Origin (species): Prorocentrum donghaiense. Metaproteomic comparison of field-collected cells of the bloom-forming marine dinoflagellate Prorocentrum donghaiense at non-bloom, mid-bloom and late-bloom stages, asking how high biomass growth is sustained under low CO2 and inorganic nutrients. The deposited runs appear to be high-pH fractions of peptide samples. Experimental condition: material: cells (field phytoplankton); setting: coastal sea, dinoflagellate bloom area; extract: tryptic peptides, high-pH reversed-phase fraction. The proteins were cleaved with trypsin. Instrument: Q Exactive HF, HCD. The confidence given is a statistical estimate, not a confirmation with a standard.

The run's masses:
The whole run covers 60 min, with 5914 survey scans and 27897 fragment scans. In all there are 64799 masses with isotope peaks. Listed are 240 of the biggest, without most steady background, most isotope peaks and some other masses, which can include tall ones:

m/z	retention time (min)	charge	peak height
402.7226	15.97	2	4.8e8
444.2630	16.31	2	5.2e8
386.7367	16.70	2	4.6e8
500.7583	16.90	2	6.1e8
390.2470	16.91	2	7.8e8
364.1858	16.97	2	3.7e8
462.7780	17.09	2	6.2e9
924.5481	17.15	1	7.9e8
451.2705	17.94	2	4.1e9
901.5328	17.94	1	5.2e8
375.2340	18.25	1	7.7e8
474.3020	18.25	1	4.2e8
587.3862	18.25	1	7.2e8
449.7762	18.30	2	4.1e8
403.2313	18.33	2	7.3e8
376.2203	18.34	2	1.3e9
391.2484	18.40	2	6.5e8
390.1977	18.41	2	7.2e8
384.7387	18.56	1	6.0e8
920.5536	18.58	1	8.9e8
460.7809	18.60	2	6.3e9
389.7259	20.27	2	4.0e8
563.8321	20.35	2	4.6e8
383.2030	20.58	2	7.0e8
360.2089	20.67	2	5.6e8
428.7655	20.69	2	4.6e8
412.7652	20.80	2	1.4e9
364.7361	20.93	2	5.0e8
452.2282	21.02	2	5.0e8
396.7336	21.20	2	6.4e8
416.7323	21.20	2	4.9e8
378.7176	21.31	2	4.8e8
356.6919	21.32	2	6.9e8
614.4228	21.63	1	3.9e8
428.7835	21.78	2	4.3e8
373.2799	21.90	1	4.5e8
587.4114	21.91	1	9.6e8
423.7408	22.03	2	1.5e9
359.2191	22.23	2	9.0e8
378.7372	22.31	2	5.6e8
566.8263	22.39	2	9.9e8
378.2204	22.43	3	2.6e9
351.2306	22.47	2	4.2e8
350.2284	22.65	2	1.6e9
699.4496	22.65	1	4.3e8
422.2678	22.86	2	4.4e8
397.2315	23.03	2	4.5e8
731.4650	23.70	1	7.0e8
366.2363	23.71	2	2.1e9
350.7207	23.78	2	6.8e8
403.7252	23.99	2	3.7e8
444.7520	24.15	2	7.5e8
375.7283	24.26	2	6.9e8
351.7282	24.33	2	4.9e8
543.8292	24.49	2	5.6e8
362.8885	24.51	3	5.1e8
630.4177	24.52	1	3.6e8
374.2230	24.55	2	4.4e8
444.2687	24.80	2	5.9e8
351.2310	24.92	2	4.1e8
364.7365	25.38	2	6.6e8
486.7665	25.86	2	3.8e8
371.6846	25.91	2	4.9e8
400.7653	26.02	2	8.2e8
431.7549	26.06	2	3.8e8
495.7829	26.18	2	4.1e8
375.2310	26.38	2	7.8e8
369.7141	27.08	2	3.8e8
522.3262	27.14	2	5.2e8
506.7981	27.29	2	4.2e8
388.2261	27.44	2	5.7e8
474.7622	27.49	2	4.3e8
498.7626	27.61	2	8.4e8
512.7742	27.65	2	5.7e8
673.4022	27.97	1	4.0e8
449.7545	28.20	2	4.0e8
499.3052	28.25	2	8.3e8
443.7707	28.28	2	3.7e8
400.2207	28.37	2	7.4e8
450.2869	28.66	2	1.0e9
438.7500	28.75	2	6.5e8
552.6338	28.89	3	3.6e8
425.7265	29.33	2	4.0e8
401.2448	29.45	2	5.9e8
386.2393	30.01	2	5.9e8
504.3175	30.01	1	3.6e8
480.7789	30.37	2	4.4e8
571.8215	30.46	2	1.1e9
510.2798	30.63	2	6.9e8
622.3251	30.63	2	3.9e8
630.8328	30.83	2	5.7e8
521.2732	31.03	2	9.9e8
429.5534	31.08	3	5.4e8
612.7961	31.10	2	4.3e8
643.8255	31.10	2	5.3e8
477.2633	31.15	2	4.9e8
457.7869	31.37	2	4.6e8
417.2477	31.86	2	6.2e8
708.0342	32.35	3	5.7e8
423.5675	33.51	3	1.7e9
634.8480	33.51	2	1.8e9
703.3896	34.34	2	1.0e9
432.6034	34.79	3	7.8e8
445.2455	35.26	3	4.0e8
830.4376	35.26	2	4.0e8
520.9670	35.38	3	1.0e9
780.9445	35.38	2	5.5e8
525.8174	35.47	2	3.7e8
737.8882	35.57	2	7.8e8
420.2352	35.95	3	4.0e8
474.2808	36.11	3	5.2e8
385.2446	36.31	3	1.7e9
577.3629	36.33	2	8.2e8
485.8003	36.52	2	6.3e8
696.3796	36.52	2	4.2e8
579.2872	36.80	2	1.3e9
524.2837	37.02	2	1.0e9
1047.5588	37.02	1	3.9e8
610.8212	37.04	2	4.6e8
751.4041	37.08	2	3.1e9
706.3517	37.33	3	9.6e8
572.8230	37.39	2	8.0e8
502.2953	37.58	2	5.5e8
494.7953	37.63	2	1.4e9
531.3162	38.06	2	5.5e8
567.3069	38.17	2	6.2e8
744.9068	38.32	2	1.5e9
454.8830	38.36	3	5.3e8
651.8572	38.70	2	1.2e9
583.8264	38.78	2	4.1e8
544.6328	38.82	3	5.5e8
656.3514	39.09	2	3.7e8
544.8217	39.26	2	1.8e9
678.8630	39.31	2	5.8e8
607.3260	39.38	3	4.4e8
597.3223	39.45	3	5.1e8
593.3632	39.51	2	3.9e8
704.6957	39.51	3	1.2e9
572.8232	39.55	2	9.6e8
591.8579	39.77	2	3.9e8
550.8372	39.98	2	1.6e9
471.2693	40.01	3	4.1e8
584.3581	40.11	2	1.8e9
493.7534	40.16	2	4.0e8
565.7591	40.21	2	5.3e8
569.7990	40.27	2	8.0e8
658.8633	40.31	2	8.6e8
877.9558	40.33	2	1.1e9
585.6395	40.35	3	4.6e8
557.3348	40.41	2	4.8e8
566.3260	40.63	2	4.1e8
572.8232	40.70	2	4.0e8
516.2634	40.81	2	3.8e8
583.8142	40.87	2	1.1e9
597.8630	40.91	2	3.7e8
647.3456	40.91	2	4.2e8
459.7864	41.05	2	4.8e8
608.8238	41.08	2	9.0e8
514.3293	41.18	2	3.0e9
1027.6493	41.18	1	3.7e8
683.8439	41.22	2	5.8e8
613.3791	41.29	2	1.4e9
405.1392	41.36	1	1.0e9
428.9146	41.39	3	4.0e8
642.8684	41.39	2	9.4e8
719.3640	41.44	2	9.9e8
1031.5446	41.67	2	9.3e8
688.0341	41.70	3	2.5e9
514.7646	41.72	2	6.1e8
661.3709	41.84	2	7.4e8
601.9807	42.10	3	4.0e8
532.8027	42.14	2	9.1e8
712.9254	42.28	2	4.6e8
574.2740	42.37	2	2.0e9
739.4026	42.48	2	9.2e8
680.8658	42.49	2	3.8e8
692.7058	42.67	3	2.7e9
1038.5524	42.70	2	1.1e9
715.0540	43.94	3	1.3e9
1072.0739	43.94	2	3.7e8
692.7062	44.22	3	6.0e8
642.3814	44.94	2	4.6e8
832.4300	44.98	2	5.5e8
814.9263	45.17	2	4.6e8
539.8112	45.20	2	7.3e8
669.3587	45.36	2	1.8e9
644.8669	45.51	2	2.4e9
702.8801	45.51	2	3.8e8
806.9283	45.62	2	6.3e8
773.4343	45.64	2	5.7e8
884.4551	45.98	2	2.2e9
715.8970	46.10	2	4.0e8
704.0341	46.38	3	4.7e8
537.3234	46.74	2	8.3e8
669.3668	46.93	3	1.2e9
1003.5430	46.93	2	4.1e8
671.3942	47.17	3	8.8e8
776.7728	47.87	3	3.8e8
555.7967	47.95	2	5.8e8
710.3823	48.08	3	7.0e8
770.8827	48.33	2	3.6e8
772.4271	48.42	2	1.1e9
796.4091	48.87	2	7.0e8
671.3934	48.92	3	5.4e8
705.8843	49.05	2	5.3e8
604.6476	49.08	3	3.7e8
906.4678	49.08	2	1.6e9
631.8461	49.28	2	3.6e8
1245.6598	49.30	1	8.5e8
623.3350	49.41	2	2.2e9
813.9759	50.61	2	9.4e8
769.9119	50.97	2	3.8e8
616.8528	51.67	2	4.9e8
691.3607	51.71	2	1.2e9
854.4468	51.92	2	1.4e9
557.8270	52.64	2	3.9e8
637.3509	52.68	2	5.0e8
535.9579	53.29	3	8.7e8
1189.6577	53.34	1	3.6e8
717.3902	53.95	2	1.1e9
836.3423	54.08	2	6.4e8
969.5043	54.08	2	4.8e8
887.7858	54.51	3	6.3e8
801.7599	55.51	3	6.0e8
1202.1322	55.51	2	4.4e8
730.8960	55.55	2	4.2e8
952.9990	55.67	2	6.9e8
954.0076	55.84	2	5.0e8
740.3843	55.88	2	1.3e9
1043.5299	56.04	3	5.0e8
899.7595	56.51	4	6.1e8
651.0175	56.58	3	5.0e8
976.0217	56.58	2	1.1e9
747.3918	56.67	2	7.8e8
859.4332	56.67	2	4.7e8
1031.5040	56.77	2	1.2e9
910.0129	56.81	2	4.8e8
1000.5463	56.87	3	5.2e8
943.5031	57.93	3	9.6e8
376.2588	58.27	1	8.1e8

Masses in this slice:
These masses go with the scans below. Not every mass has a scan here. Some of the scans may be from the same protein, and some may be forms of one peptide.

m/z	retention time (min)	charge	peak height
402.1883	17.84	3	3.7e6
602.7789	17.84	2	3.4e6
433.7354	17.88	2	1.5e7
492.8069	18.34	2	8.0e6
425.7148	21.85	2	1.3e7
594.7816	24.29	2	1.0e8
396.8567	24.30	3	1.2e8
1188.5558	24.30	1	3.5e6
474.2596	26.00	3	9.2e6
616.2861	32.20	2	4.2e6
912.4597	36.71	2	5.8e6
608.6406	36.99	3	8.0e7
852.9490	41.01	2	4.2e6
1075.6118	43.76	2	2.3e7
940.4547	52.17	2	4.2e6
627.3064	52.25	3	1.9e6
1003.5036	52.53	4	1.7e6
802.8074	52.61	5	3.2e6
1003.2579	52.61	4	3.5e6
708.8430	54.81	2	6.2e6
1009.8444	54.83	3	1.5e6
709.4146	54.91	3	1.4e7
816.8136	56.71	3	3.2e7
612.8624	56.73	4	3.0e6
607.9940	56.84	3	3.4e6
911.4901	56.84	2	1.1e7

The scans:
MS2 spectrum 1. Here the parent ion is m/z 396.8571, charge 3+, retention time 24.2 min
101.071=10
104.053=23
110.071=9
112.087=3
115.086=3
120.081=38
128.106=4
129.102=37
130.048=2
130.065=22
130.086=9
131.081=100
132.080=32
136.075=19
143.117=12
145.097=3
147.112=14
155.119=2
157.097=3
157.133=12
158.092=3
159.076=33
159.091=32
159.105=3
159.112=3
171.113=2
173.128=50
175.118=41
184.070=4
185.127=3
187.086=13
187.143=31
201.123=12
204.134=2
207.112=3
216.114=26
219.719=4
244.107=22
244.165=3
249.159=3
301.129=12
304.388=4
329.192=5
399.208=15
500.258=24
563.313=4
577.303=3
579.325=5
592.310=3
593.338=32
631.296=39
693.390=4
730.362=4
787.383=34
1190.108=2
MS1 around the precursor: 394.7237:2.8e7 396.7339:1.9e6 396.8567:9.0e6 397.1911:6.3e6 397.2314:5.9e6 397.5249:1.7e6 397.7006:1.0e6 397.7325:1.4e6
Matches:
- SAGWGVMTSHR (firm, 99%)
Source protein: phosphopyruvate hydratase (PCOR1329_LOCUS6598, A0ABN9PW94, Prorocentrum cordatum)
Fragment matches:
m/z 175.118: y1
m/z 399.208: y3
m/z 500.258: y4
m/z 631.296: y5
m/z 730.362: y6
m/z 787.383: y7
m/z 159.076: b2
m/z 158.092: y1-NH3
m/z 131.081: a2
m/z 129.102: internal GV-CO
m/z 157.097: internal GV
m/z 216.114: internal GW-CO
m/z 244.107: internal GW
m/z 301.129: internal GWG
m/z 104.053: immonium M
m/z 110.071: immonium H
m/z 112.087: immonium R-NH3
m/z 159.091: immonium W

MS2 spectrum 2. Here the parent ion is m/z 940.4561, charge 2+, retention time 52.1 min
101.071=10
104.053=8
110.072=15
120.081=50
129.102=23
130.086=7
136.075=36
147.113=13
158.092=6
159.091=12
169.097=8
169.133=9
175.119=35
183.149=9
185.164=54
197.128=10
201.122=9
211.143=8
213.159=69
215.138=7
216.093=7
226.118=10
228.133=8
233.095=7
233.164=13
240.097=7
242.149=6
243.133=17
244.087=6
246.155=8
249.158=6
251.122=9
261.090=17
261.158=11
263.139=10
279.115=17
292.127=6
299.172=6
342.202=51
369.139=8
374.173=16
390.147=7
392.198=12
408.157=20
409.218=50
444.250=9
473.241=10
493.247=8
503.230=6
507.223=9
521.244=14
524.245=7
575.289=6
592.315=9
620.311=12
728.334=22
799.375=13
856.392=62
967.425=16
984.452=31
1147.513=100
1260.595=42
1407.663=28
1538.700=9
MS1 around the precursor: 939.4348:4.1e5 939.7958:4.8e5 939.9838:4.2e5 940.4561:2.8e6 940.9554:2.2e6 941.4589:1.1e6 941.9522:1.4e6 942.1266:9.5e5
Matches:
- VLEMFIYQGAGFDYAR (firm, 99%)
Source protein: Molecular chaperone HtpG (PCOR1329_LOCUS49356, A0ABN9UKI9, Prorocentrum cordatum)
Fragment matches:
m/z 175.119: y1
m/z 246.155: y2
m/z 409.218: y3
m/z 524.245: y4
m/z 728.334: y6
m/z 799.375: y7
m/z 856.392: y8
m/z 984.452: y9
m/z 1147.513: y10
m/z 1260.595: y11
m/z 1407.663: y12
m/z 1538.700: y13
m/z 213.159: b2
m/z 342.202: b3
m/z 473.241: b4
m/z 620.311: b5
m/z 158.092: y1-NH3
m/z 507.223: y4-NH3
m/z 967.425: y9-NH3
m/z 185.164: a2
m/z 592.315: a5
m/z 215.138: internal LE-CO
m/z 233.095: internal EM-CO
m/z 233.164: internal FI-CO
m/z 243.133: internal LE
m/z 251.122: internal MF-CO
m/z 261.090: internal EM
m/z 261.158: internal FI
m/z 279.115: internal MF
m/z 292.127: internal YQ
m/z 374.173: internal LEM
m/z 390.147: internal EMF-H2O
m/z 392.198: internal MFI
m/z 408.157: internal EMF
m/z 521.244: internal LEMF
m/z 101.071: immonium Q
m/z 104.053: immonium M
m/z 120.081: immonium F
m/z 136.075: immonium Y

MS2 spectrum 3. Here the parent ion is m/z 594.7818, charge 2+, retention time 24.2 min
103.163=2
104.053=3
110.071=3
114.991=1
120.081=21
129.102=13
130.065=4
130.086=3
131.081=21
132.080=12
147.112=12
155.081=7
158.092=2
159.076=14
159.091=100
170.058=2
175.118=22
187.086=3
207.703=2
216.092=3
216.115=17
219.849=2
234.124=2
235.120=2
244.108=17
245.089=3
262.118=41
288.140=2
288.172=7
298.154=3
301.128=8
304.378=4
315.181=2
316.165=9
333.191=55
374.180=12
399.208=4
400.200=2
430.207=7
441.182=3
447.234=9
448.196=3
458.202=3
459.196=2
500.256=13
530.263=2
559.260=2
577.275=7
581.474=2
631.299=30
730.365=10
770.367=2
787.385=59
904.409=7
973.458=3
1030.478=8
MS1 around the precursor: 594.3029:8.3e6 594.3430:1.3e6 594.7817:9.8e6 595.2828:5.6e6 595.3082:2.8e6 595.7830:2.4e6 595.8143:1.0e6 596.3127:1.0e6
Same neutral mass as scan 1, in a different charge state and at about the same time. Shared peaks include scan 1's b2, y1, y3, y4, y5, y6 and y7.
Matches:
- SAGWGVMTSHR (firm, 99%)
Source protein: phosphopyruvate hydratase (PCOR1329_LOCUS6598, A0ABN9PW94, Prorocentrum cordatum)
Fragment matches:
m/z 175.118: y1
m/z 399.208: y3
m/z 500.256: y4
m/z 631.299: y5
m/z 730.365: y6
m/z 787.385: y7
m/z 973.458: y8
m/z 1030.478: y9
m/z 159.076: b2
m/z 459.196: b5
m/z 158.092: y1-NH3
m/z 441.182: b5-H2O
m/z 131.081: a2
m/z 244.108: internal GW
m/z 301.128: internal GWG
m/z 104.053: immonium M
m/z 110.071: immonium H
m/z 159.091: immonium W

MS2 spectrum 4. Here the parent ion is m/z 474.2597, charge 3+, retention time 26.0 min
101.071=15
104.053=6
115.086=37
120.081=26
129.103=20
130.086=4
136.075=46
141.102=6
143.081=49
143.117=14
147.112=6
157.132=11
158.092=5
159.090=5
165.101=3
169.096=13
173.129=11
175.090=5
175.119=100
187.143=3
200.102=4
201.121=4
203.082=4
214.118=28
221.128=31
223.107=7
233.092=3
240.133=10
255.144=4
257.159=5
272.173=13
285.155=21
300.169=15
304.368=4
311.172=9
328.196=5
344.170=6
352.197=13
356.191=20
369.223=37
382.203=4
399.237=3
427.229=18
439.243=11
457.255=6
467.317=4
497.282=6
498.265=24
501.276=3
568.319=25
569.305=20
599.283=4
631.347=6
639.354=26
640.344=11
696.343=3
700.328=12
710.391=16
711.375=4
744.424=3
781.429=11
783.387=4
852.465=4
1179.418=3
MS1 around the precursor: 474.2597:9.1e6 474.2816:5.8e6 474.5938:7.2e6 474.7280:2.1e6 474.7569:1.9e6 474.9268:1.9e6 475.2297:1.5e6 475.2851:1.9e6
Matches: no peptide assigned

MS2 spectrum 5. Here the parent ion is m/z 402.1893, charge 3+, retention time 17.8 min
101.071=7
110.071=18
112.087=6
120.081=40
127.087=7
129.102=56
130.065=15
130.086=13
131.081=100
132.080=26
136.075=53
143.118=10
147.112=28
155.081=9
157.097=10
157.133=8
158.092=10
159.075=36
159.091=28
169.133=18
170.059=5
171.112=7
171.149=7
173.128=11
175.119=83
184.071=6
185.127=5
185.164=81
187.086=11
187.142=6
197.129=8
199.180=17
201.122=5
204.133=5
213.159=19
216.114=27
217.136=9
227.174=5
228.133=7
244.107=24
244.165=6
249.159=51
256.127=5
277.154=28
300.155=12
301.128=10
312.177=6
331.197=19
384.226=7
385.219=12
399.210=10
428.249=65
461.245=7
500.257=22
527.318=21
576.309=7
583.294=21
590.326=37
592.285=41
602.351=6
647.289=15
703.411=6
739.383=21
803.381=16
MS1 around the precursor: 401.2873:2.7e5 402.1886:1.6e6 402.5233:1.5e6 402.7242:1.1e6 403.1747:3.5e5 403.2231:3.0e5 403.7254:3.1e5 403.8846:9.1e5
Compared with scan 1, this peptide measures about 16.00 Da heavier. Recurring here: that scan's b2, y1, y3 and y4. Moved by the same mass: scan 1's y5 to 647.289, y7 to 803.381.
Matches:
- SAGWGVM(+15.99)TSHR (firm, 99%)
Source protein: phosphopyruvate hydratase (PCOR1329_LOCUS6598, A0ABN9PW94, Prorocentrum cordatum)
Fragment matches:
m/z 175.119: y1
m/z 312.177: y2
m/z 399.210: y3
m/z 500.257: y4
m/z 647.289: y5
m/z 803.381: y7
m/z 159.075: b2
m/z 158.092: y1-NH3
m/z 583.294: y5-CH4SO
m/z 739.383: y7-CH4SO
m/z 131.081: a2
m/z 301.128: internal GWG
m/z 110.071: immonium H
m/z 112.087: immonium R-NH3
m/z 159.091: immonium W

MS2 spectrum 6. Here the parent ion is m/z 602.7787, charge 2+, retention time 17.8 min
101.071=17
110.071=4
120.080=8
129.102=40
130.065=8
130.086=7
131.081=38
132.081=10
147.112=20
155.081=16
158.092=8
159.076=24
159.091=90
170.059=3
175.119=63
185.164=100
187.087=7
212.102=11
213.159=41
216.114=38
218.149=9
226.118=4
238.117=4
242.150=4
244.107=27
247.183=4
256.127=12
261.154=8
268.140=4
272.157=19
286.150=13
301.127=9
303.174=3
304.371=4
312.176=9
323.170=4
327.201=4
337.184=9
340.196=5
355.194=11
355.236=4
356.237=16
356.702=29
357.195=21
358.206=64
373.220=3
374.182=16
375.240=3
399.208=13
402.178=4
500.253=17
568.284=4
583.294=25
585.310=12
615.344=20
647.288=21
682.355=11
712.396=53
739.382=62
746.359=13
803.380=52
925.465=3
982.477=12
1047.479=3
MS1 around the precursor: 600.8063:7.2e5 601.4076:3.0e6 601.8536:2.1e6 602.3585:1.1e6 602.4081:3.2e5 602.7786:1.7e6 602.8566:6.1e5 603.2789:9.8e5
The same neutral mass as scan 5, in a different charge state and at about the same time. Recurring here: scan 5's b2, y1, y2, y3, y4, y5 and y7.
Matches:
- SAGWGVM(+15.99)TSHR (firm, 99%)
Source protein: phosphopyruvate hydratase (PCOR1329_LOCUS6598, A0ABN9PW94, Prorocentrum cordatum)
Fragment matches:
m/z 175.119: y1
m/z 312.176: y2
m/z 399.208: y3
m/z 500.253: y4
m/z 647.288: y5
m/z 746.359: y6
m/z 803.380: y7
m/z 159.076: b2
m/z 402.178: b4
m/z 158.092: y1-NH3
m/z 583.294: y5-CH4SO
m/z 739.382: y7-CH4SO
m/z 925.465: y8-CH4SO
m/z 982.477: y9-CH4SO
m/z 131.081: a2
m/z 374.182: a4
m/z 301.127: internal GWG
m/z 110.071: immonium H
m/z 159.091: immonium W

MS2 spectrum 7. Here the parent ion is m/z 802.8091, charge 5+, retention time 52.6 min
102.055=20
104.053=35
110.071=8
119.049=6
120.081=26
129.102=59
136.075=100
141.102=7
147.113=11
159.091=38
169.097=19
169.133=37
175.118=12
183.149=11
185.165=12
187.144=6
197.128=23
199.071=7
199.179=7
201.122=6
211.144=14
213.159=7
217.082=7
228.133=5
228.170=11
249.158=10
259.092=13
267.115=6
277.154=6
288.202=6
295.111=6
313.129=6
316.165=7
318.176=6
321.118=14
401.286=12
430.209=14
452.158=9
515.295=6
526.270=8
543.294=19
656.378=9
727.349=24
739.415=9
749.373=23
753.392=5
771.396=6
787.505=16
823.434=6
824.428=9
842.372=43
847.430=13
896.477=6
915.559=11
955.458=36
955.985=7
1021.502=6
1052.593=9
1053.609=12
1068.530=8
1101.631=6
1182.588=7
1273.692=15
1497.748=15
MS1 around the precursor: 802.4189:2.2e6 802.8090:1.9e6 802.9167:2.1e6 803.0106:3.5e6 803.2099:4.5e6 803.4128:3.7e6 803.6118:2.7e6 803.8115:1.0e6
Matches:
- KVPLYEHIAALAGNSSEEMYLPVPAFNIIN(+0.98)GGSHAGNK (good, 90%)
Source protein: phosphopyruvate hydratase (PCOR1329_LOCUS6598, A0ABN9PW94, Prorocentrum cordatum)
Fragment matches:
m/z 147.113: y1
m/z 318.176: y3
m/z 526.270: y5
m/z 727.349: y8
m/z 842.372: y9
m/z 955.458: y10
m/z 1068.530: y11
m/z 1182.588: y12
m/z 1497.748: y15
m/z 749.373: y15++
m/z 847.430: y17++
m/z 228.170: b2
m/z 739.415: b14++
m/z 129.102: y1-H2O
m/z 211.144: b2-NH3
m/z 141.102: internal PA-CO
m/z 169.097: internal PA
m/z 169.133: internal VP-CO
m/z 197.128: internal VP
m/z 199.071: internal SE-H2O
m/z 217.082: internal SE
m/z 228.133: internal NI
m/z 249.158: internal LY-CO
m/z 259.092: internal EE
m/z 267.115: internal MY-CO
m/z 277.154: internal LY
m/z 295.111: internal MY
m/z 316.165: internal PAF
m/z 430.209: internal PAFN
m/z 543.294: internal PAFNI
m/z 656.378: internal PAFNII
m/z 753.392: internal PLYEHI
m/z 102.055: immonium E
m/z 104.053: immonium M
m/z 110.071: immonium H
m/z 120.081: immonium F
m/z 136.075: immonium Y

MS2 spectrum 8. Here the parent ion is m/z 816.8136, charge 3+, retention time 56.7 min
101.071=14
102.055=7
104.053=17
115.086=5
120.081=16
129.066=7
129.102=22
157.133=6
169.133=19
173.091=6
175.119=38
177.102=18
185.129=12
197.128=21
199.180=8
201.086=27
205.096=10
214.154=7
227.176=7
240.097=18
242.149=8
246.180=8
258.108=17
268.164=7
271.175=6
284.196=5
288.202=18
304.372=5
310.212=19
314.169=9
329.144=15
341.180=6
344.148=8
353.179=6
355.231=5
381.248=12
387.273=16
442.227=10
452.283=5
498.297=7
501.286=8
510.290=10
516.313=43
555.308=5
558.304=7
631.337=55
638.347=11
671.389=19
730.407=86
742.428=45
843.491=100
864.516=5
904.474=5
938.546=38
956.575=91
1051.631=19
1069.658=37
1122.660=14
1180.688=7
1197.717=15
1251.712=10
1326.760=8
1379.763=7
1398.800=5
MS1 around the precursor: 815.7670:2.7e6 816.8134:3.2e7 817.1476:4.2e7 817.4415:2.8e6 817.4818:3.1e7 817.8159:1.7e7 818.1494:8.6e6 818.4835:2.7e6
Matches:
- KQMLGLAPVLAEQLLLVDEVIR (firm, 99%)
Source protein: T-complex protein 1 subunit zeta (PCOR1329_LOCUS58610, A0ABN9VJF4, Prorocentrum cordatum)
Fragment matches:
m/z 175.119: y1
m/z 288.202: y2
m/z 387.273: y3
m/z 516.313: y4
m/z 631.337: y5
m/z 730.407: y6
m/z 843.491: y7
m/z 956.575: y8
m/z 1069.658: y9
m/z 1197.717: y10
m/z 1326.760: y11
m/z 501.286: b4
m/z 558.304: b5
m/z 671.389: b6
m/z 742.428: b7
m/z 938.546: b9
m/z 1051.631: b10
m/z 1122.660: b11
m/z 1251.712: b12
m/z 1379.763: b13
m/z 271.175: y2-NH3
m/z 498.297: y4-H2O
m/z 1180.688: y10-NH3
m/z 120.081: b2-H2O++
m/z 157.133: internal LA-CO
m/z 169.133: internal PV-CO
m/z 173.091: internal AE-CO
m/z 185.129: internal LA
m/z 197.128: internal PV
m/z 199.180: internal LL-CO
m/z 201.086: internal AE
m/z 214.154: internal QL-CO
m/z 227.176: internal LL
m/z 240.097: internal EQ-H2O
m/z 242.149: internal QL
m/z 258.108: internal EQ
m/z 268.164: internal APV
m/z 284.196: internal LGL
m/z 310.212: internal PVL
m/z 314.169: internal LAE
m/z 329.144: internal AEQ
m/z 355.231: internal QLL
m/z 381.248: internal LAPV
m/z 442.227: internal LAEQ
m/z 510.290: internal PVLAE
m/z 638.347: internal PVLAEQ
m/z 101.071: immonium Q
m/z 102.055: immonium E
m/z 104.053: immonium M

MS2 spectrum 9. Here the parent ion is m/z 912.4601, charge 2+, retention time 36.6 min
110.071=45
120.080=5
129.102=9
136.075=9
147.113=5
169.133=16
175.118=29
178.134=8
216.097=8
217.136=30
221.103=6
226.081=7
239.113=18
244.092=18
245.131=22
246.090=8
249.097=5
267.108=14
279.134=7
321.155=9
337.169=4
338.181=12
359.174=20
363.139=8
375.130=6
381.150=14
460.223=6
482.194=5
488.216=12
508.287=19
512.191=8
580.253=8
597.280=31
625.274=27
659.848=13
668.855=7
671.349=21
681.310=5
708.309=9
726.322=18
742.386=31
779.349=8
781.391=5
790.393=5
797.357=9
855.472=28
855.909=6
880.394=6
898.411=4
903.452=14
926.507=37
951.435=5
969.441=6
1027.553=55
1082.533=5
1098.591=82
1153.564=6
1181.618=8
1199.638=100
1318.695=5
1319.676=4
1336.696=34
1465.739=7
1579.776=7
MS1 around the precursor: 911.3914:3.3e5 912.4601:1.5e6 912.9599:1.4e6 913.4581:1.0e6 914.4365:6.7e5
Matches:
- IMNEHTATALAYGIYR (firm, 99%)
Source protein: Heat shock protein 70 (PCOR1329_LOCUS77662, A0ABN9XKM0, Prorocentrum cordatum)
Fragment matches:
m/z 175.118: y1
m/z 338.181: y2
m/z 508.287: y4
m/z 671.349: y5
m/z 742.386: y6
m/z 855.472: y7
m/z 926.507: y8
m/z 1027.553: y9
m/z 1098.591: y10
m/z 1199.638: y11
m/z 1336.696: y12
m/z 668.855: y12++
m/z 1465.739: y13
m/z 1579.776: y14
m/z 790.393: y14++
m/z 855.909: y15++
m/z 245.131: b2
m/z 359.174: b3
m/z 488.216: b4
m/z 625.274: b5
m/z 726.322: b6
m/z 797.357: b7
m/z 898.411: b8
m/z 969.441: b9
m/z 1082.533: b10
m/z 1153.564: b11
m/z 321.155: y2-NH3
m/z 1181.618: y11-H2O
m/z 1318.695: y12-H2O
m/z 1319.676: y12-NH3
m/z 659.848: y12-H2O++
m/z 781.391: y14-H2O++
m/z 708.309: b6-H2O
m/z 779.349: b7-H2O
m/z 880.394: b8-H2O
m/z 951.435: b9-H2O
m/z 217.136: a2
m/z 460.223: a4
m/z 597.280: a5
m/z 903.452: parent-H2O++
m/z 216.097: internal NE-CO
m/z 221.103: internal HT-H2O
m/z 226.081: internal NE-H2O
m/z 239.113: internal HT
m/z 244.092: internal NE
m/z 246.090: internal MN
m/z 249.097: internal EH-H2O
m/z 267.108: internal EH
m/z 363.139: internal NEH-H2O
m/z 375.130: internal MNE
m/z 381.150: internal NEH
m/z 482.194: internal NEHT
m/z 512.191: internal MNEH
m/z 110.071: immonium H
m/z 136.075: immonium Y

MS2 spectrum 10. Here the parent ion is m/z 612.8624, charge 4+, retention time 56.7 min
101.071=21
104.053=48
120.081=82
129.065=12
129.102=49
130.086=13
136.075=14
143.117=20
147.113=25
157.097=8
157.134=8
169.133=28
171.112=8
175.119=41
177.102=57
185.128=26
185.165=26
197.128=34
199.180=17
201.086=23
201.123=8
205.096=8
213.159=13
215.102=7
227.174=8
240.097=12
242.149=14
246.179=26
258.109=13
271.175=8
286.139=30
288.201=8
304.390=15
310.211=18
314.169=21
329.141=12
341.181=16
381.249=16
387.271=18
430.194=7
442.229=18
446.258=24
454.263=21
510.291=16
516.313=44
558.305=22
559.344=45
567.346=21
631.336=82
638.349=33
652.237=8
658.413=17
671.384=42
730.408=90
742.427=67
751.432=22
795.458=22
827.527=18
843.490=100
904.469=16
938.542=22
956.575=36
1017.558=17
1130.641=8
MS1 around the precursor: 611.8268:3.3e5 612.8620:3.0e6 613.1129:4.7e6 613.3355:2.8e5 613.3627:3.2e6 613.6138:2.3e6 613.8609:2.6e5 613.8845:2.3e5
Same neutral mass as scan 8, in a different charge state and at about the same time. Recurring here: that scan's y1, y2, y3, y4, y5, y6, y7 and y8.
Matches:
- KQMLGLAPVLAEQLLLVDEVIR (firm, 99%)
Source protein: T-complex protein 1 subunit zeta (PCOR1329_LOCUS58610, A0ABN9VJF4, Prorocentrum cordatum)
Fragment matches:
m/z 175.119: y1
m/z 288.201: y2
m/z 387.271: y3
m/z 516.313: y4
m/z 631.336: y5
m/z 730.408: y6
m/z 843.490: y7
m/z 956.575: y8
m/z 558.305: b5
m/z 671.384: b6
m/z 742.427: b7
m/z 938.542: b9
m/z 271.175: y2-NH3
m/z 120.081: b2-H2O++
m/z 143.117: internal LG-CO
m/z 157.134: internal LA-CO
m/z 169.133: internal PV-CO
m/z 171.112: internal LG
m/z 185.128: internal LA
m/z 185.165: internal VL-CO
m/z 197.128: internal PV
m/z 199.180: internal LL-CO
m/z 201.086: internal AE
m/z 213.159: internal VL
m/z 215.102: internal VD
m/z 227.174: internal LL
m/z 240.097: internal EQ-H2O
m/z 242.149: internal QL
m/z 258.109: internal EQ
m/z 310.211: internal PVL
m/z 314.169: internal LAE
m/z 381.249: internal LAPV
m/z 442.229: internal LAEQ
m/z 510.291: internal PVLAE
m/z 638.349: internal PVLAEQ
m/z 101.071: immonium Q
m/z 104.053: immonium M

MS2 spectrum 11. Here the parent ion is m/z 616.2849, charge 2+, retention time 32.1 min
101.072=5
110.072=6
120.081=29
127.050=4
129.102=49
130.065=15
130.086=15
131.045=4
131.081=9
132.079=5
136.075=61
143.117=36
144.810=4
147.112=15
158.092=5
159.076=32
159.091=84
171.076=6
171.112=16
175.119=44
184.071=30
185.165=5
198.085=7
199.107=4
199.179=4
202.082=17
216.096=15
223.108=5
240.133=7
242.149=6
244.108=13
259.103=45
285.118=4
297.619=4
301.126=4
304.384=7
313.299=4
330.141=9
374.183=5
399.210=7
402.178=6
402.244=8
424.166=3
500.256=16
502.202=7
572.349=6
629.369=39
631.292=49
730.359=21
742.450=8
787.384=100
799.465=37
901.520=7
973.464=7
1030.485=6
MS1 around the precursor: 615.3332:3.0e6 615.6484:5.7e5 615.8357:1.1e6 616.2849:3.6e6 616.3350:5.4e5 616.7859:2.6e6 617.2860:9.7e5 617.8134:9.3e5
Relative to scan 1, the neutral mass is about 43.01 Da heavier. Shared peaks include scan 1's y1, y3, y4, y5, y6 and y7. Moved by the same mass: that scan's b2 to 202.082.
Matches:
- (+43.01)-SAGWGVMTSHR (good, 90%)
Source protein: phosphopyruvate hydratase (PCOR1329_LOCUS6598, A0ABN9PW94, Prorocentrum cordatum)
Fragment matches:
m/z 175.119: y1
m/z 399.210: y3
m/z 500.256: y4
m/z 631.292: y5
m/z 730.359: y6
m/z 787.384: y7
m/z 973.464: y8
m/z 1030.485: y9
m/z 131.045: b1
m/z 202.082: b2
m/z 259.103: b3
m/z 502.202: b5
m/z 158.092: y1-NH3
m/z 184.071: b2-H2O
m/z 244.108: internal GW
m/z 301.126: internal GWG
m/z 110.072: immonium H
m/z 159.091: immonium W

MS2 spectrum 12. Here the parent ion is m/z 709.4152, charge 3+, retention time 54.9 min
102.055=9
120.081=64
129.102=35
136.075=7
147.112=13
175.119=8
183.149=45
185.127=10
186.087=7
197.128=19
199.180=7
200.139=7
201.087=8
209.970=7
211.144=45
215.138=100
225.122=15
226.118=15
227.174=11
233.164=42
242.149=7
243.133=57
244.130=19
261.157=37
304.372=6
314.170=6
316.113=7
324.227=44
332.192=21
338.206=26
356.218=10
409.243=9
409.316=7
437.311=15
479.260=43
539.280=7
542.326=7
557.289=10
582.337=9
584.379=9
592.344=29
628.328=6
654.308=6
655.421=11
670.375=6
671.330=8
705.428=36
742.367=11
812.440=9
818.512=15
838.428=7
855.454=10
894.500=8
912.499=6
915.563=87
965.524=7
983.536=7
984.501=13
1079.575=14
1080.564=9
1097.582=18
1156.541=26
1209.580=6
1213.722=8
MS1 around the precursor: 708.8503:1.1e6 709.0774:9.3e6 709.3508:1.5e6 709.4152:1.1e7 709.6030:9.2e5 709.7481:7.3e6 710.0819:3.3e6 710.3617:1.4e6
Matches: unassigned

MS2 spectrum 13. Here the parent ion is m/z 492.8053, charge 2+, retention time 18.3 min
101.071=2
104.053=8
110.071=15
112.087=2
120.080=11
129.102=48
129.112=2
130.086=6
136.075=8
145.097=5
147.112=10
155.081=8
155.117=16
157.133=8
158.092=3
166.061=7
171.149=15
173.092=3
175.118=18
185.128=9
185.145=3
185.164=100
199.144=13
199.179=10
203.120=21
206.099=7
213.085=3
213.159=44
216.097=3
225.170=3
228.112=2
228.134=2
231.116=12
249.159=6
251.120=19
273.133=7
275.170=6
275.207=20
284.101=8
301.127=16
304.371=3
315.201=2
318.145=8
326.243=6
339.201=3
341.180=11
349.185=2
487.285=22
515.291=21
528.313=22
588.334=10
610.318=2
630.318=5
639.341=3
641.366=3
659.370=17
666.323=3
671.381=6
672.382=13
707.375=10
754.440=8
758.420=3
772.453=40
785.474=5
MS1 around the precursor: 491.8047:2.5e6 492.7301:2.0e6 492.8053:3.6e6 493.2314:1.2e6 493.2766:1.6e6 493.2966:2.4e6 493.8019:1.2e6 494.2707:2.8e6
Matches:
- LVLATPDKK (firm, 99%)
Source protein: RNA helicase (PCOR1329_LOCUS47250, A0ABN9UDF6, Prorocentrum cordatum)
Fragment matches:
m/z 147.112: y1
m/z 275.207: y2
m/z 487.285: y4
m/z 588.334: y5
m/z 659.370: y6
m/z 772.453: y7
m/z 213.159: b2
m/z 326.243: b3
m/z 129.102: y1-H2O
m/z 130.086: y1-NH3
m/z 641.366: y6-H2O
m/z 754.440: y7-H2O
m/z 185.164: a2
m/z 341.180: internal PDK

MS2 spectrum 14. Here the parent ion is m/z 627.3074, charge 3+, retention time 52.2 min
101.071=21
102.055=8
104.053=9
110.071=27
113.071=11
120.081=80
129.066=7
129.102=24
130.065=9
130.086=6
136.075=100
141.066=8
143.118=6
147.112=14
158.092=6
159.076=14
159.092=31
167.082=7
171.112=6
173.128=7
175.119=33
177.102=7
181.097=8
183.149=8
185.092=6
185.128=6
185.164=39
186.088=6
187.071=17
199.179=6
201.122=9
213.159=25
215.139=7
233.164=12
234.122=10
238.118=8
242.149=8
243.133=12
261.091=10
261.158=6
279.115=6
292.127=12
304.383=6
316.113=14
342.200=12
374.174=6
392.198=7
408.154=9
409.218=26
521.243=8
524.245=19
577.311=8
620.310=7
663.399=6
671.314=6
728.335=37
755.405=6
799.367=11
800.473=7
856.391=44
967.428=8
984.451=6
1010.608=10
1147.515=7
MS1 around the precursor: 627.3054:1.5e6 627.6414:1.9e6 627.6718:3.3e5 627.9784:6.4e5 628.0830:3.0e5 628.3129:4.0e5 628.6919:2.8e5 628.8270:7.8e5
The same neutral mass as scan 2, at another charge and at about the same time. Recurring here: that scan's y1, y3, y4, y6, y7, y8, y9 and y10.
Matches:
- VLEMFIYQGAGFDYAR (firm, 99%)
Source protein: Molecular chaperone HtpG (PCOR1329_LOCUS49356, A0ABN9UKI9, Prorocentrum cordatum)
Fragment matches:
m/z 175.119: y1
m/z 409.218: y3
m/z 524.245: y4
m/z 671.314: y5
m/z 728.335: y6
m/z 799.367: y7
m/z 856.391: y8
m/z 984.451: y9
m/z 1147.515: y10
m/z 213.159: b2
m/z 342.200: b3
m/z 620.310: b5
m/z 158.092: y1-NH3
m/z 967.428: y9-NH3
m/z 185.164: a2
m/z 129.066: internal GA
m/z 186.088: internal QG
m/z 215.139: internal LE-CO
m/z 233.164: internal FI-CO
m/z 243.133: internal LE
m/z 261.091: internal EM
m/z 261.158: internal FI
m/z 279.115: internal MF
m/z 292.127: internal YQ
m/z 374.174: internal LEM
m/z 392.198: internal MFI
m/z 521.243: internal LEMF
m/z 101.071: immonium Q
m/z 102.055: immonium E
m/z 104.053: immonium M
m/z 120.081: immonium F
m/z 136.075: immonium Y

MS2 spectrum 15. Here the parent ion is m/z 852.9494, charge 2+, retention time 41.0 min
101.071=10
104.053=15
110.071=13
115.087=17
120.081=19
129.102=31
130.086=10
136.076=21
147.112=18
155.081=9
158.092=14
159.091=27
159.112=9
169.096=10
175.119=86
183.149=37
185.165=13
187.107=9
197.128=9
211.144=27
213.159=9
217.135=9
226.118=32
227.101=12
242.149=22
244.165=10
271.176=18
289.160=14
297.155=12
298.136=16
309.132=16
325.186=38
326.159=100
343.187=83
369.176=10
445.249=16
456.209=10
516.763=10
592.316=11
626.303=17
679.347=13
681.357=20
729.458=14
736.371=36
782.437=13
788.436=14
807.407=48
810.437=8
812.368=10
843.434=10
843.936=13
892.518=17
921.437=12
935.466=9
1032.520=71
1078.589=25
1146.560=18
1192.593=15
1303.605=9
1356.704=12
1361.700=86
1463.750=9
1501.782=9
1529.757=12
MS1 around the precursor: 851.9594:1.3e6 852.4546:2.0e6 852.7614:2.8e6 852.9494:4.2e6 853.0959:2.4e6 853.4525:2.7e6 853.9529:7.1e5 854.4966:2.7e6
Matches:
- WRPEGGEYGLTGLLR with an M+1 precursor (good, 85%)
Source protein: Uncharacterized protein (PCOR1329_LOCUS72659, A0ABN9X5P9, Prorocentrum cordatum)
Fragment matches:
m/z 175.119: y1
m/z 729.458: y7
m/z 892.518: y8
m/z 1078.589: y10
m/z 1361.700: y13
m/z 681.357: y13++
m/z 343.187: b2
m/z 626.303: b5
m/z 812.368: b7
m/z 1303.605: b12
m/z 1529.757: b14
m/z 158.092: y1-NH3
m/z 271.176: y2-NH3
m/z 326.159: b2-NH3
m/z 1501.782: a14
m/z 843.434: parent-H2O++
m/z 843.936: parent-NH3++
m/z 227.101: internal PE
m/z 136.076: immonium Y
m/z 159.091: immonium W

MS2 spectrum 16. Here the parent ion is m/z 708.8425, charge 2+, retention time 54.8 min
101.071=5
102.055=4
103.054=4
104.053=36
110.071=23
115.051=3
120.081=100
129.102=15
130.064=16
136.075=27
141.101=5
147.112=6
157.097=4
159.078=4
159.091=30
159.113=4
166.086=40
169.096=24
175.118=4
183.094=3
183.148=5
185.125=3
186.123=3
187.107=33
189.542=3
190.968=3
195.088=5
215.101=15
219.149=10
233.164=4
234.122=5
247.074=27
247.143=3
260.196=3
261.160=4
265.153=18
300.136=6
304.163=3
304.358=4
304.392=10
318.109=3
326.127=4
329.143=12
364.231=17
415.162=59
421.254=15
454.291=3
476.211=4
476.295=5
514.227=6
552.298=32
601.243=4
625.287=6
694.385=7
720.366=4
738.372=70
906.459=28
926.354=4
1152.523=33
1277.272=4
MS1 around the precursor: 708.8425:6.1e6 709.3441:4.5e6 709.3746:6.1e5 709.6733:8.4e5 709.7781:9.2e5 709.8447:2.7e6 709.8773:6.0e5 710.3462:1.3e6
Matches:
- LLHGMWPAMDVF (firm, 99%)
Source protein: Rieske domain-containing protein (PCOR1329_LOCUS39084, A0ABN9TH60, Prorocentrum cordatum)
Fragment matches:
m/z 166.086: y1
m/z 265.153: y2
m/z 364.231: b3
m/z 421.254: b4
m/z 552.298: b5
m/z 738.372: b6
m/z 906.459: b8
m/z 1152.523: b10
m/z 247.143: y2-H2O
m/z 720.366: b6-H2O
m/z 141.101: internal PA-CO
m/z 169.096: internal PA
m/z 187.107: internal DV-CO
m/z 195.088: internal HG
m/z 215.101: internal DV
m/z 247.074: internal MD
m/z 300.136: internal PAM
m/z 318.109: internal AMD
m/z 326.127: internal HGM
m/z 415.162: internal PAMD
m/z 514.227: internal PAMDV
m/z 104.053: immonium M
m/z 110.071: immonium H
m/z 120.081: immonium F
m/z 159.091: immonium W

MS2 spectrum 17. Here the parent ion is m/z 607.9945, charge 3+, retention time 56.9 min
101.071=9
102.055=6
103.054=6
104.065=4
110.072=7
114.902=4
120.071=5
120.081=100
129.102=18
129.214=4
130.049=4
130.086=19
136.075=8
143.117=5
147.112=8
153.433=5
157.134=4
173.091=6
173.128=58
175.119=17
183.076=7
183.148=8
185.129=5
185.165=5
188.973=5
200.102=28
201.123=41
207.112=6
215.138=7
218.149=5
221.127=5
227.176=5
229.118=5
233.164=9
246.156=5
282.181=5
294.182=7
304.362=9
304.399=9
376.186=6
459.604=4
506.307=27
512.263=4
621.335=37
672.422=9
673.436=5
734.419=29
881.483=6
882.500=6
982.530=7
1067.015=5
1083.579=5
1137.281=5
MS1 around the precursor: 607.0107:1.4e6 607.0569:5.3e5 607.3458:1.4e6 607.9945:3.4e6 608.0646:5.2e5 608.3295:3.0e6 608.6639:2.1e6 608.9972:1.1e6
Matches:
- AQTVEPLTTFLDFIAR (firm, 99%)
Source protein: V-type proton ATPase subunit (PCOR1329_LOCUS67357, A0ABN9WHC2, Prorocentrum cordatum)
Fragment matches:
m/z 175.119: y1
m/z 246.156: y2
m/z 506.307: y4
m/z 621.335: y5
m/z 734.419: y6
m/z 881.483: y7
m/z 982.530: y8
m/z 1083.579: y9
m/z 200.102: b2
m/z 183.076: b2-NH3
m/z 157.134: internal IA-CO
m/z 173.128: internal TV-CO
m/z 185.129: internal IA
m/z 201.123: internal TV
m/z 215.138: internal LT
m/z 229.118: internal VE
m/z 376.186: internal FLD
m/z 101.071: immonium Q
m/z 102.055: immonium E
m/z 120.081: immonium F

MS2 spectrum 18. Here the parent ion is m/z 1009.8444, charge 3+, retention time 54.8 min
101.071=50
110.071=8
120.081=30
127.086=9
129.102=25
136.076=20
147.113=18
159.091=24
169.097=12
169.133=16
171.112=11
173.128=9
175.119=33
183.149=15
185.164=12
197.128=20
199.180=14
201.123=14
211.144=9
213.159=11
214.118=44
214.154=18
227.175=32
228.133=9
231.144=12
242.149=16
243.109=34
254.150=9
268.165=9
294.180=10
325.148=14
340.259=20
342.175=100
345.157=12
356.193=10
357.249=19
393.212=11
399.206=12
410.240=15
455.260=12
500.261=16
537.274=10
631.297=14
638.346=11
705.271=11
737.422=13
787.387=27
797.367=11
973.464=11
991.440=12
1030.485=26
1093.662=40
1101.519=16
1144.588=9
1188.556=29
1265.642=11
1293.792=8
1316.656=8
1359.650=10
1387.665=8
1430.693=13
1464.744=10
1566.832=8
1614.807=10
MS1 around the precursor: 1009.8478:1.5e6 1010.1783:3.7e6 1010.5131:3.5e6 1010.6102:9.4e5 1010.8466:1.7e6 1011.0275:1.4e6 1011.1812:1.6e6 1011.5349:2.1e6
Compared with scan 11, the neutral mass is about 1795.96 Da heavier. Shared peaks include that scan's y1, y3, y4, y5, y7, y8 and y9.
Matches:
- VNQIGSVSESIEAVALAK(+43.01)SAGWGVMTSHR (good, 90%)
Source protein: phosphopyruvate hydratase (PCOR1329_LOCUS6598, A0ABN9PW94, Prorocentrum cordatum)
Fragment matches:
m/z 175.119: y1
m/z 399.206: y3
m/z 500.261: y4
m/z 631.297: y5
m/z 787.387: y7
m/z 973.464: y8
m/z 1030.485: y9
m/z 1101.519: y10
m/z 1188.556: y11
m/z 1359.650: y12
m/z 1430.693: y13
m/z 1614.807: y15
m/z 1464.744: y28++
m/z 214.118: b2
m/z 342.175: b3
m/z 455.260: b4
m/z 325.148: b3-NH3
m/z 242.149: internal AVA
m/z 356.193: internal NQI
m/z 101.071: immonium Q
m/z 110.071: immonium H
m/z 159.091: immonium W

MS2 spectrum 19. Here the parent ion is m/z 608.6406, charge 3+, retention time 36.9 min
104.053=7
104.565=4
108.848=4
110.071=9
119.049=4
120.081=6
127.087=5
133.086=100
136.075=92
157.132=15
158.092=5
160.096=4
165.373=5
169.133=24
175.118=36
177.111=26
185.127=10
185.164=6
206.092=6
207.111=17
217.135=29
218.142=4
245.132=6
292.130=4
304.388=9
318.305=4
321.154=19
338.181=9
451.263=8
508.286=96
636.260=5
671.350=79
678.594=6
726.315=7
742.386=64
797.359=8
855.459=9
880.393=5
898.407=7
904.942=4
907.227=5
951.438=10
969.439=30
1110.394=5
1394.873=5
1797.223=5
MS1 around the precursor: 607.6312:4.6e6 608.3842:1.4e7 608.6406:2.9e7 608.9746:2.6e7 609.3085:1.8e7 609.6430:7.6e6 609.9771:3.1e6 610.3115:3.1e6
The same neutral mass as scan 9, at another charge and at about the same time. Recurring here: scan 9's b8, b9, y1, y2, y4, y5, y6 and y7.
Matches:
- IMNEHTATALAYGIYR (firm, 99%)
Source protein: Heat shock protein 70 (PCOR1329_LOCUS77662, A0ABN9XKM0, Prorocentrum cordatum)
Fragment matches:
m/z 175.118: y1
m/z 338.181: y2
m/z 451.263: y3
m/z 508.286: y4
m/z 671.350: y5
m/z 742.386: y6
m/z 855.459: y7
m/z 245.132: b2
m/z 726.315: b6
m/z 797.359: b7
m/z 898.407: b8
m/z 969.439: b9
m/z 158.092: y1-NH3
m/z 321.154: y2-NH3
m/z 880.393: b8-H2O
m/z 951.438: b9-H2O
m/z 217.135: a2
m/z 157.132: internal AL-CO
m/z 185.127: internal AL
m/z 292.130: internal AYG
m/z 104.053: immonium M
m/z 110.071: immonium H
m/z 136.075: immonium Y

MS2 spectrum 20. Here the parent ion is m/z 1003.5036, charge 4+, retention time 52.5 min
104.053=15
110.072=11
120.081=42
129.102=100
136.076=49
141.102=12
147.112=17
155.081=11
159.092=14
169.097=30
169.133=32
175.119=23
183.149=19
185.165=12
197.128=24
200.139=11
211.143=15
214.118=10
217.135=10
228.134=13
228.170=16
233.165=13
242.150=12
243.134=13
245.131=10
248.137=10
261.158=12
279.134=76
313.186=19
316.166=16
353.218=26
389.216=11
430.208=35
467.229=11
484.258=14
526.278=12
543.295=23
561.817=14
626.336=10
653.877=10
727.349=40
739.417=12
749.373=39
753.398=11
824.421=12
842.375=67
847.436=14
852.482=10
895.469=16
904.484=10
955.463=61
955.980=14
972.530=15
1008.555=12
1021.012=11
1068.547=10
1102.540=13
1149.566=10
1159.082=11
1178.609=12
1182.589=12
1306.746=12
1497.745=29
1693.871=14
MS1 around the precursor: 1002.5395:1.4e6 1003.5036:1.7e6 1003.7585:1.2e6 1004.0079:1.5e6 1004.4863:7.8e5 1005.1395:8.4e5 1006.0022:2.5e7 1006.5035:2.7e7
Matches:
- KVPLYEHIAALAGNSSEEMYLPVPAFNIIN(+0.98)GGSHAGNK with an M+1 precursor (good, 90%)
Source protein: phosphopyruvate hydratase (PCOR1329_LOCUS6598, A0ABN9PW94, Prorocentrum cordatum)
Fragment matches:
m/z 147.112: y1
m/z 261.158: y2
m/z 389.216: y4
m/z 526.278: y5
m/z 727.349: y8
m/z 842.375: y9
m/z 955.463: y10
m/z 1068.547: y11
m/z 1182.589: y12
m/z 1497.745: y15
m/z 749.373: y15++
m/z 1693.871: y17
m/z 847.436: y17++
m/z 228.170: b2
m/z 561.817: b10++
m/z 1306.746: b12
m/z 653.877: b12++
m/z 739.417: b14++
m/z 1021.012: b19++
m/z 1102.540: b20++
m/z 1159.082: b21++
m/z 129.102: y1-H2O
m/z 895.469: y18-NH3++
m/z 211.143: b2-NH3
m/z 141.102: internal PA-CO
m/z 169.097: internal PA
m/z 169.133: internal VP-CO
m/z 197.128: internal VP
m/z 200.139: internal NI-CO
m/z 228.134: internal NI
m/z 242.150: internal LAG
m/z 313.186: internal ALAG
m/z 316.166: internal PAF
m/z 430.208: internal PAFN
m/z 543.295: internal PAFNI
m/z 753.398: internal PLYEHI
m/z 104.053: immonium M
m/z 110.072: immonium H
m/z 120.081: immonium F
m/z 136.076: immonium Y

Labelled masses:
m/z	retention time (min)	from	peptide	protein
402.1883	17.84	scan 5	SAGWGVM(+15.99)TSHR	phosphopyruvate hydratase (A0ABN9PW94)
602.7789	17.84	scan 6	SAGWGVM(+15.99)TSHR	phosphopyruvate hydratase (A0ABN9PW94)
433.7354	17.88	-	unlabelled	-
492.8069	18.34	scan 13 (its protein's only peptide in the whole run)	LVLATPDKK	RNA helicase (A0ABN9UDF6) (rests on one peptide)
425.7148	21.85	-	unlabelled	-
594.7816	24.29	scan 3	SAGWGVMTSHR	phosphopyruvate hydratase (A0ABN9PW94)
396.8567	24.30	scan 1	SAGWGVMTSHR	phosphopyruvate hydratase (A0ABN9PW94)
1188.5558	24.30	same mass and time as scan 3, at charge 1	SAGWGVMTSHR	phosphopyruvate hydratase (A0ABN9PW94)
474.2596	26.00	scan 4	unlabelled	-
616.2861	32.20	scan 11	(+43.01)-SAGWGVMTSHR	phosphopyruvate hydratase (A0ABN9PW94)
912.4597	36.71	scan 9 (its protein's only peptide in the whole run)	IMNEHTATALAYGIYR	Heat shock protein 70 (A0ABN9XKM0) (rests on one peptide)
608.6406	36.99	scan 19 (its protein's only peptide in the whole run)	IMNEHTATALAYGIYR	Heat shock protein 70 (A0ABN9XKM0) (rests on one peptide)
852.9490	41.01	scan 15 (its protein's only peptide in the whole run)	WRPEGGEYGLTGLLR with an M+1 precursor	Uncharacterized protein (A0ABN9X5P9) (rests on one peptide)
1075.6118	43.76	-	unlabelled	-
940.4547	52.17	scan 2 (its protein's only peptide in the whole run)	VLEMFIYQGAGFDYAR	Molecular chaperone HtpG (A0ABN9UKI9) (rests on one peptide)
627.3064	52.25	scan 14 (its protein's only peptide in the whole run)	VLEMFIYQGAGFDYAR	Molecular chaperone HtpG (A0ABN9UKI9) (rests on one peptide)
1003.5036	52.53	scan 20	KVPLYEHIAALAGNSSEEMYLPVPAFNIIN(+0.98)GGSHAGNK with an M+1 precursor	phosphopyruvate hydratase (A0ABN9PW94)
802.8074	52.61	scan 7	KVPLYEHIAALAGNSSEEMYLPVPAFNIIN(+0.98)GGSHAGNK	phosphopyruvate hydratase (A0ABN9PW94)
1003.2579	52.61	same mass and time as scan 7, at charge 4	KVPLYEHIAALAGNSSEEMYLPVPAFNIIN(+0.98)GGSHAGNK	phosphopyruvate hydratase (A0ABN9PW94)
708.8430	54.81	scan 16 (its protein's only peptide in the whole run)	LLHGMWPAMDVF	Rieske domain-containing protein (A0ABN9TH60) (rests on one peptide)
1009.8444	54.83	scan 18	VNQIGSVSESIEAVALAK(+43.01)SAGWGVMTSHR	phosphopyruvate hydratase (A0ABN9PW94)
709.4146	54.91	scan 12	unlabelled	-
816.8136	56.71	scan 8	KQMLGLAPVLAEQLLLVDEVIR	T-complex protein 1 subunit zeta (A0ABN9VJF4)
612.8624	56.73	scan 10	KQMLGLAPVLAEQLLLVDEVIR	T-complex protein 1 subunit zeta (A0ABN9VJF4)
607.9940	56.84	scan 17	AQTVEPLTTFLDFIAR	V-type proton ATPase subunit (A0ABN9WHC2)
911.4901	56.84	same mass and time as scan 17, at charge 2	AQTVEPLTTFLDFIAR	V-type proton ATPase subunit (A0ABN9WHC2)

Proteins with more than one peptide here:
- Scans 1, 3, 5, 6, 7, 11, 18 and 20: 3 peptides of phosphopyruvate hydratase (PCOR1329_LOCUS6598, A0ABN9PW94, Prorocentrum cordatum). These scans cover residues 131-168 and 356-384 of its 449 residues.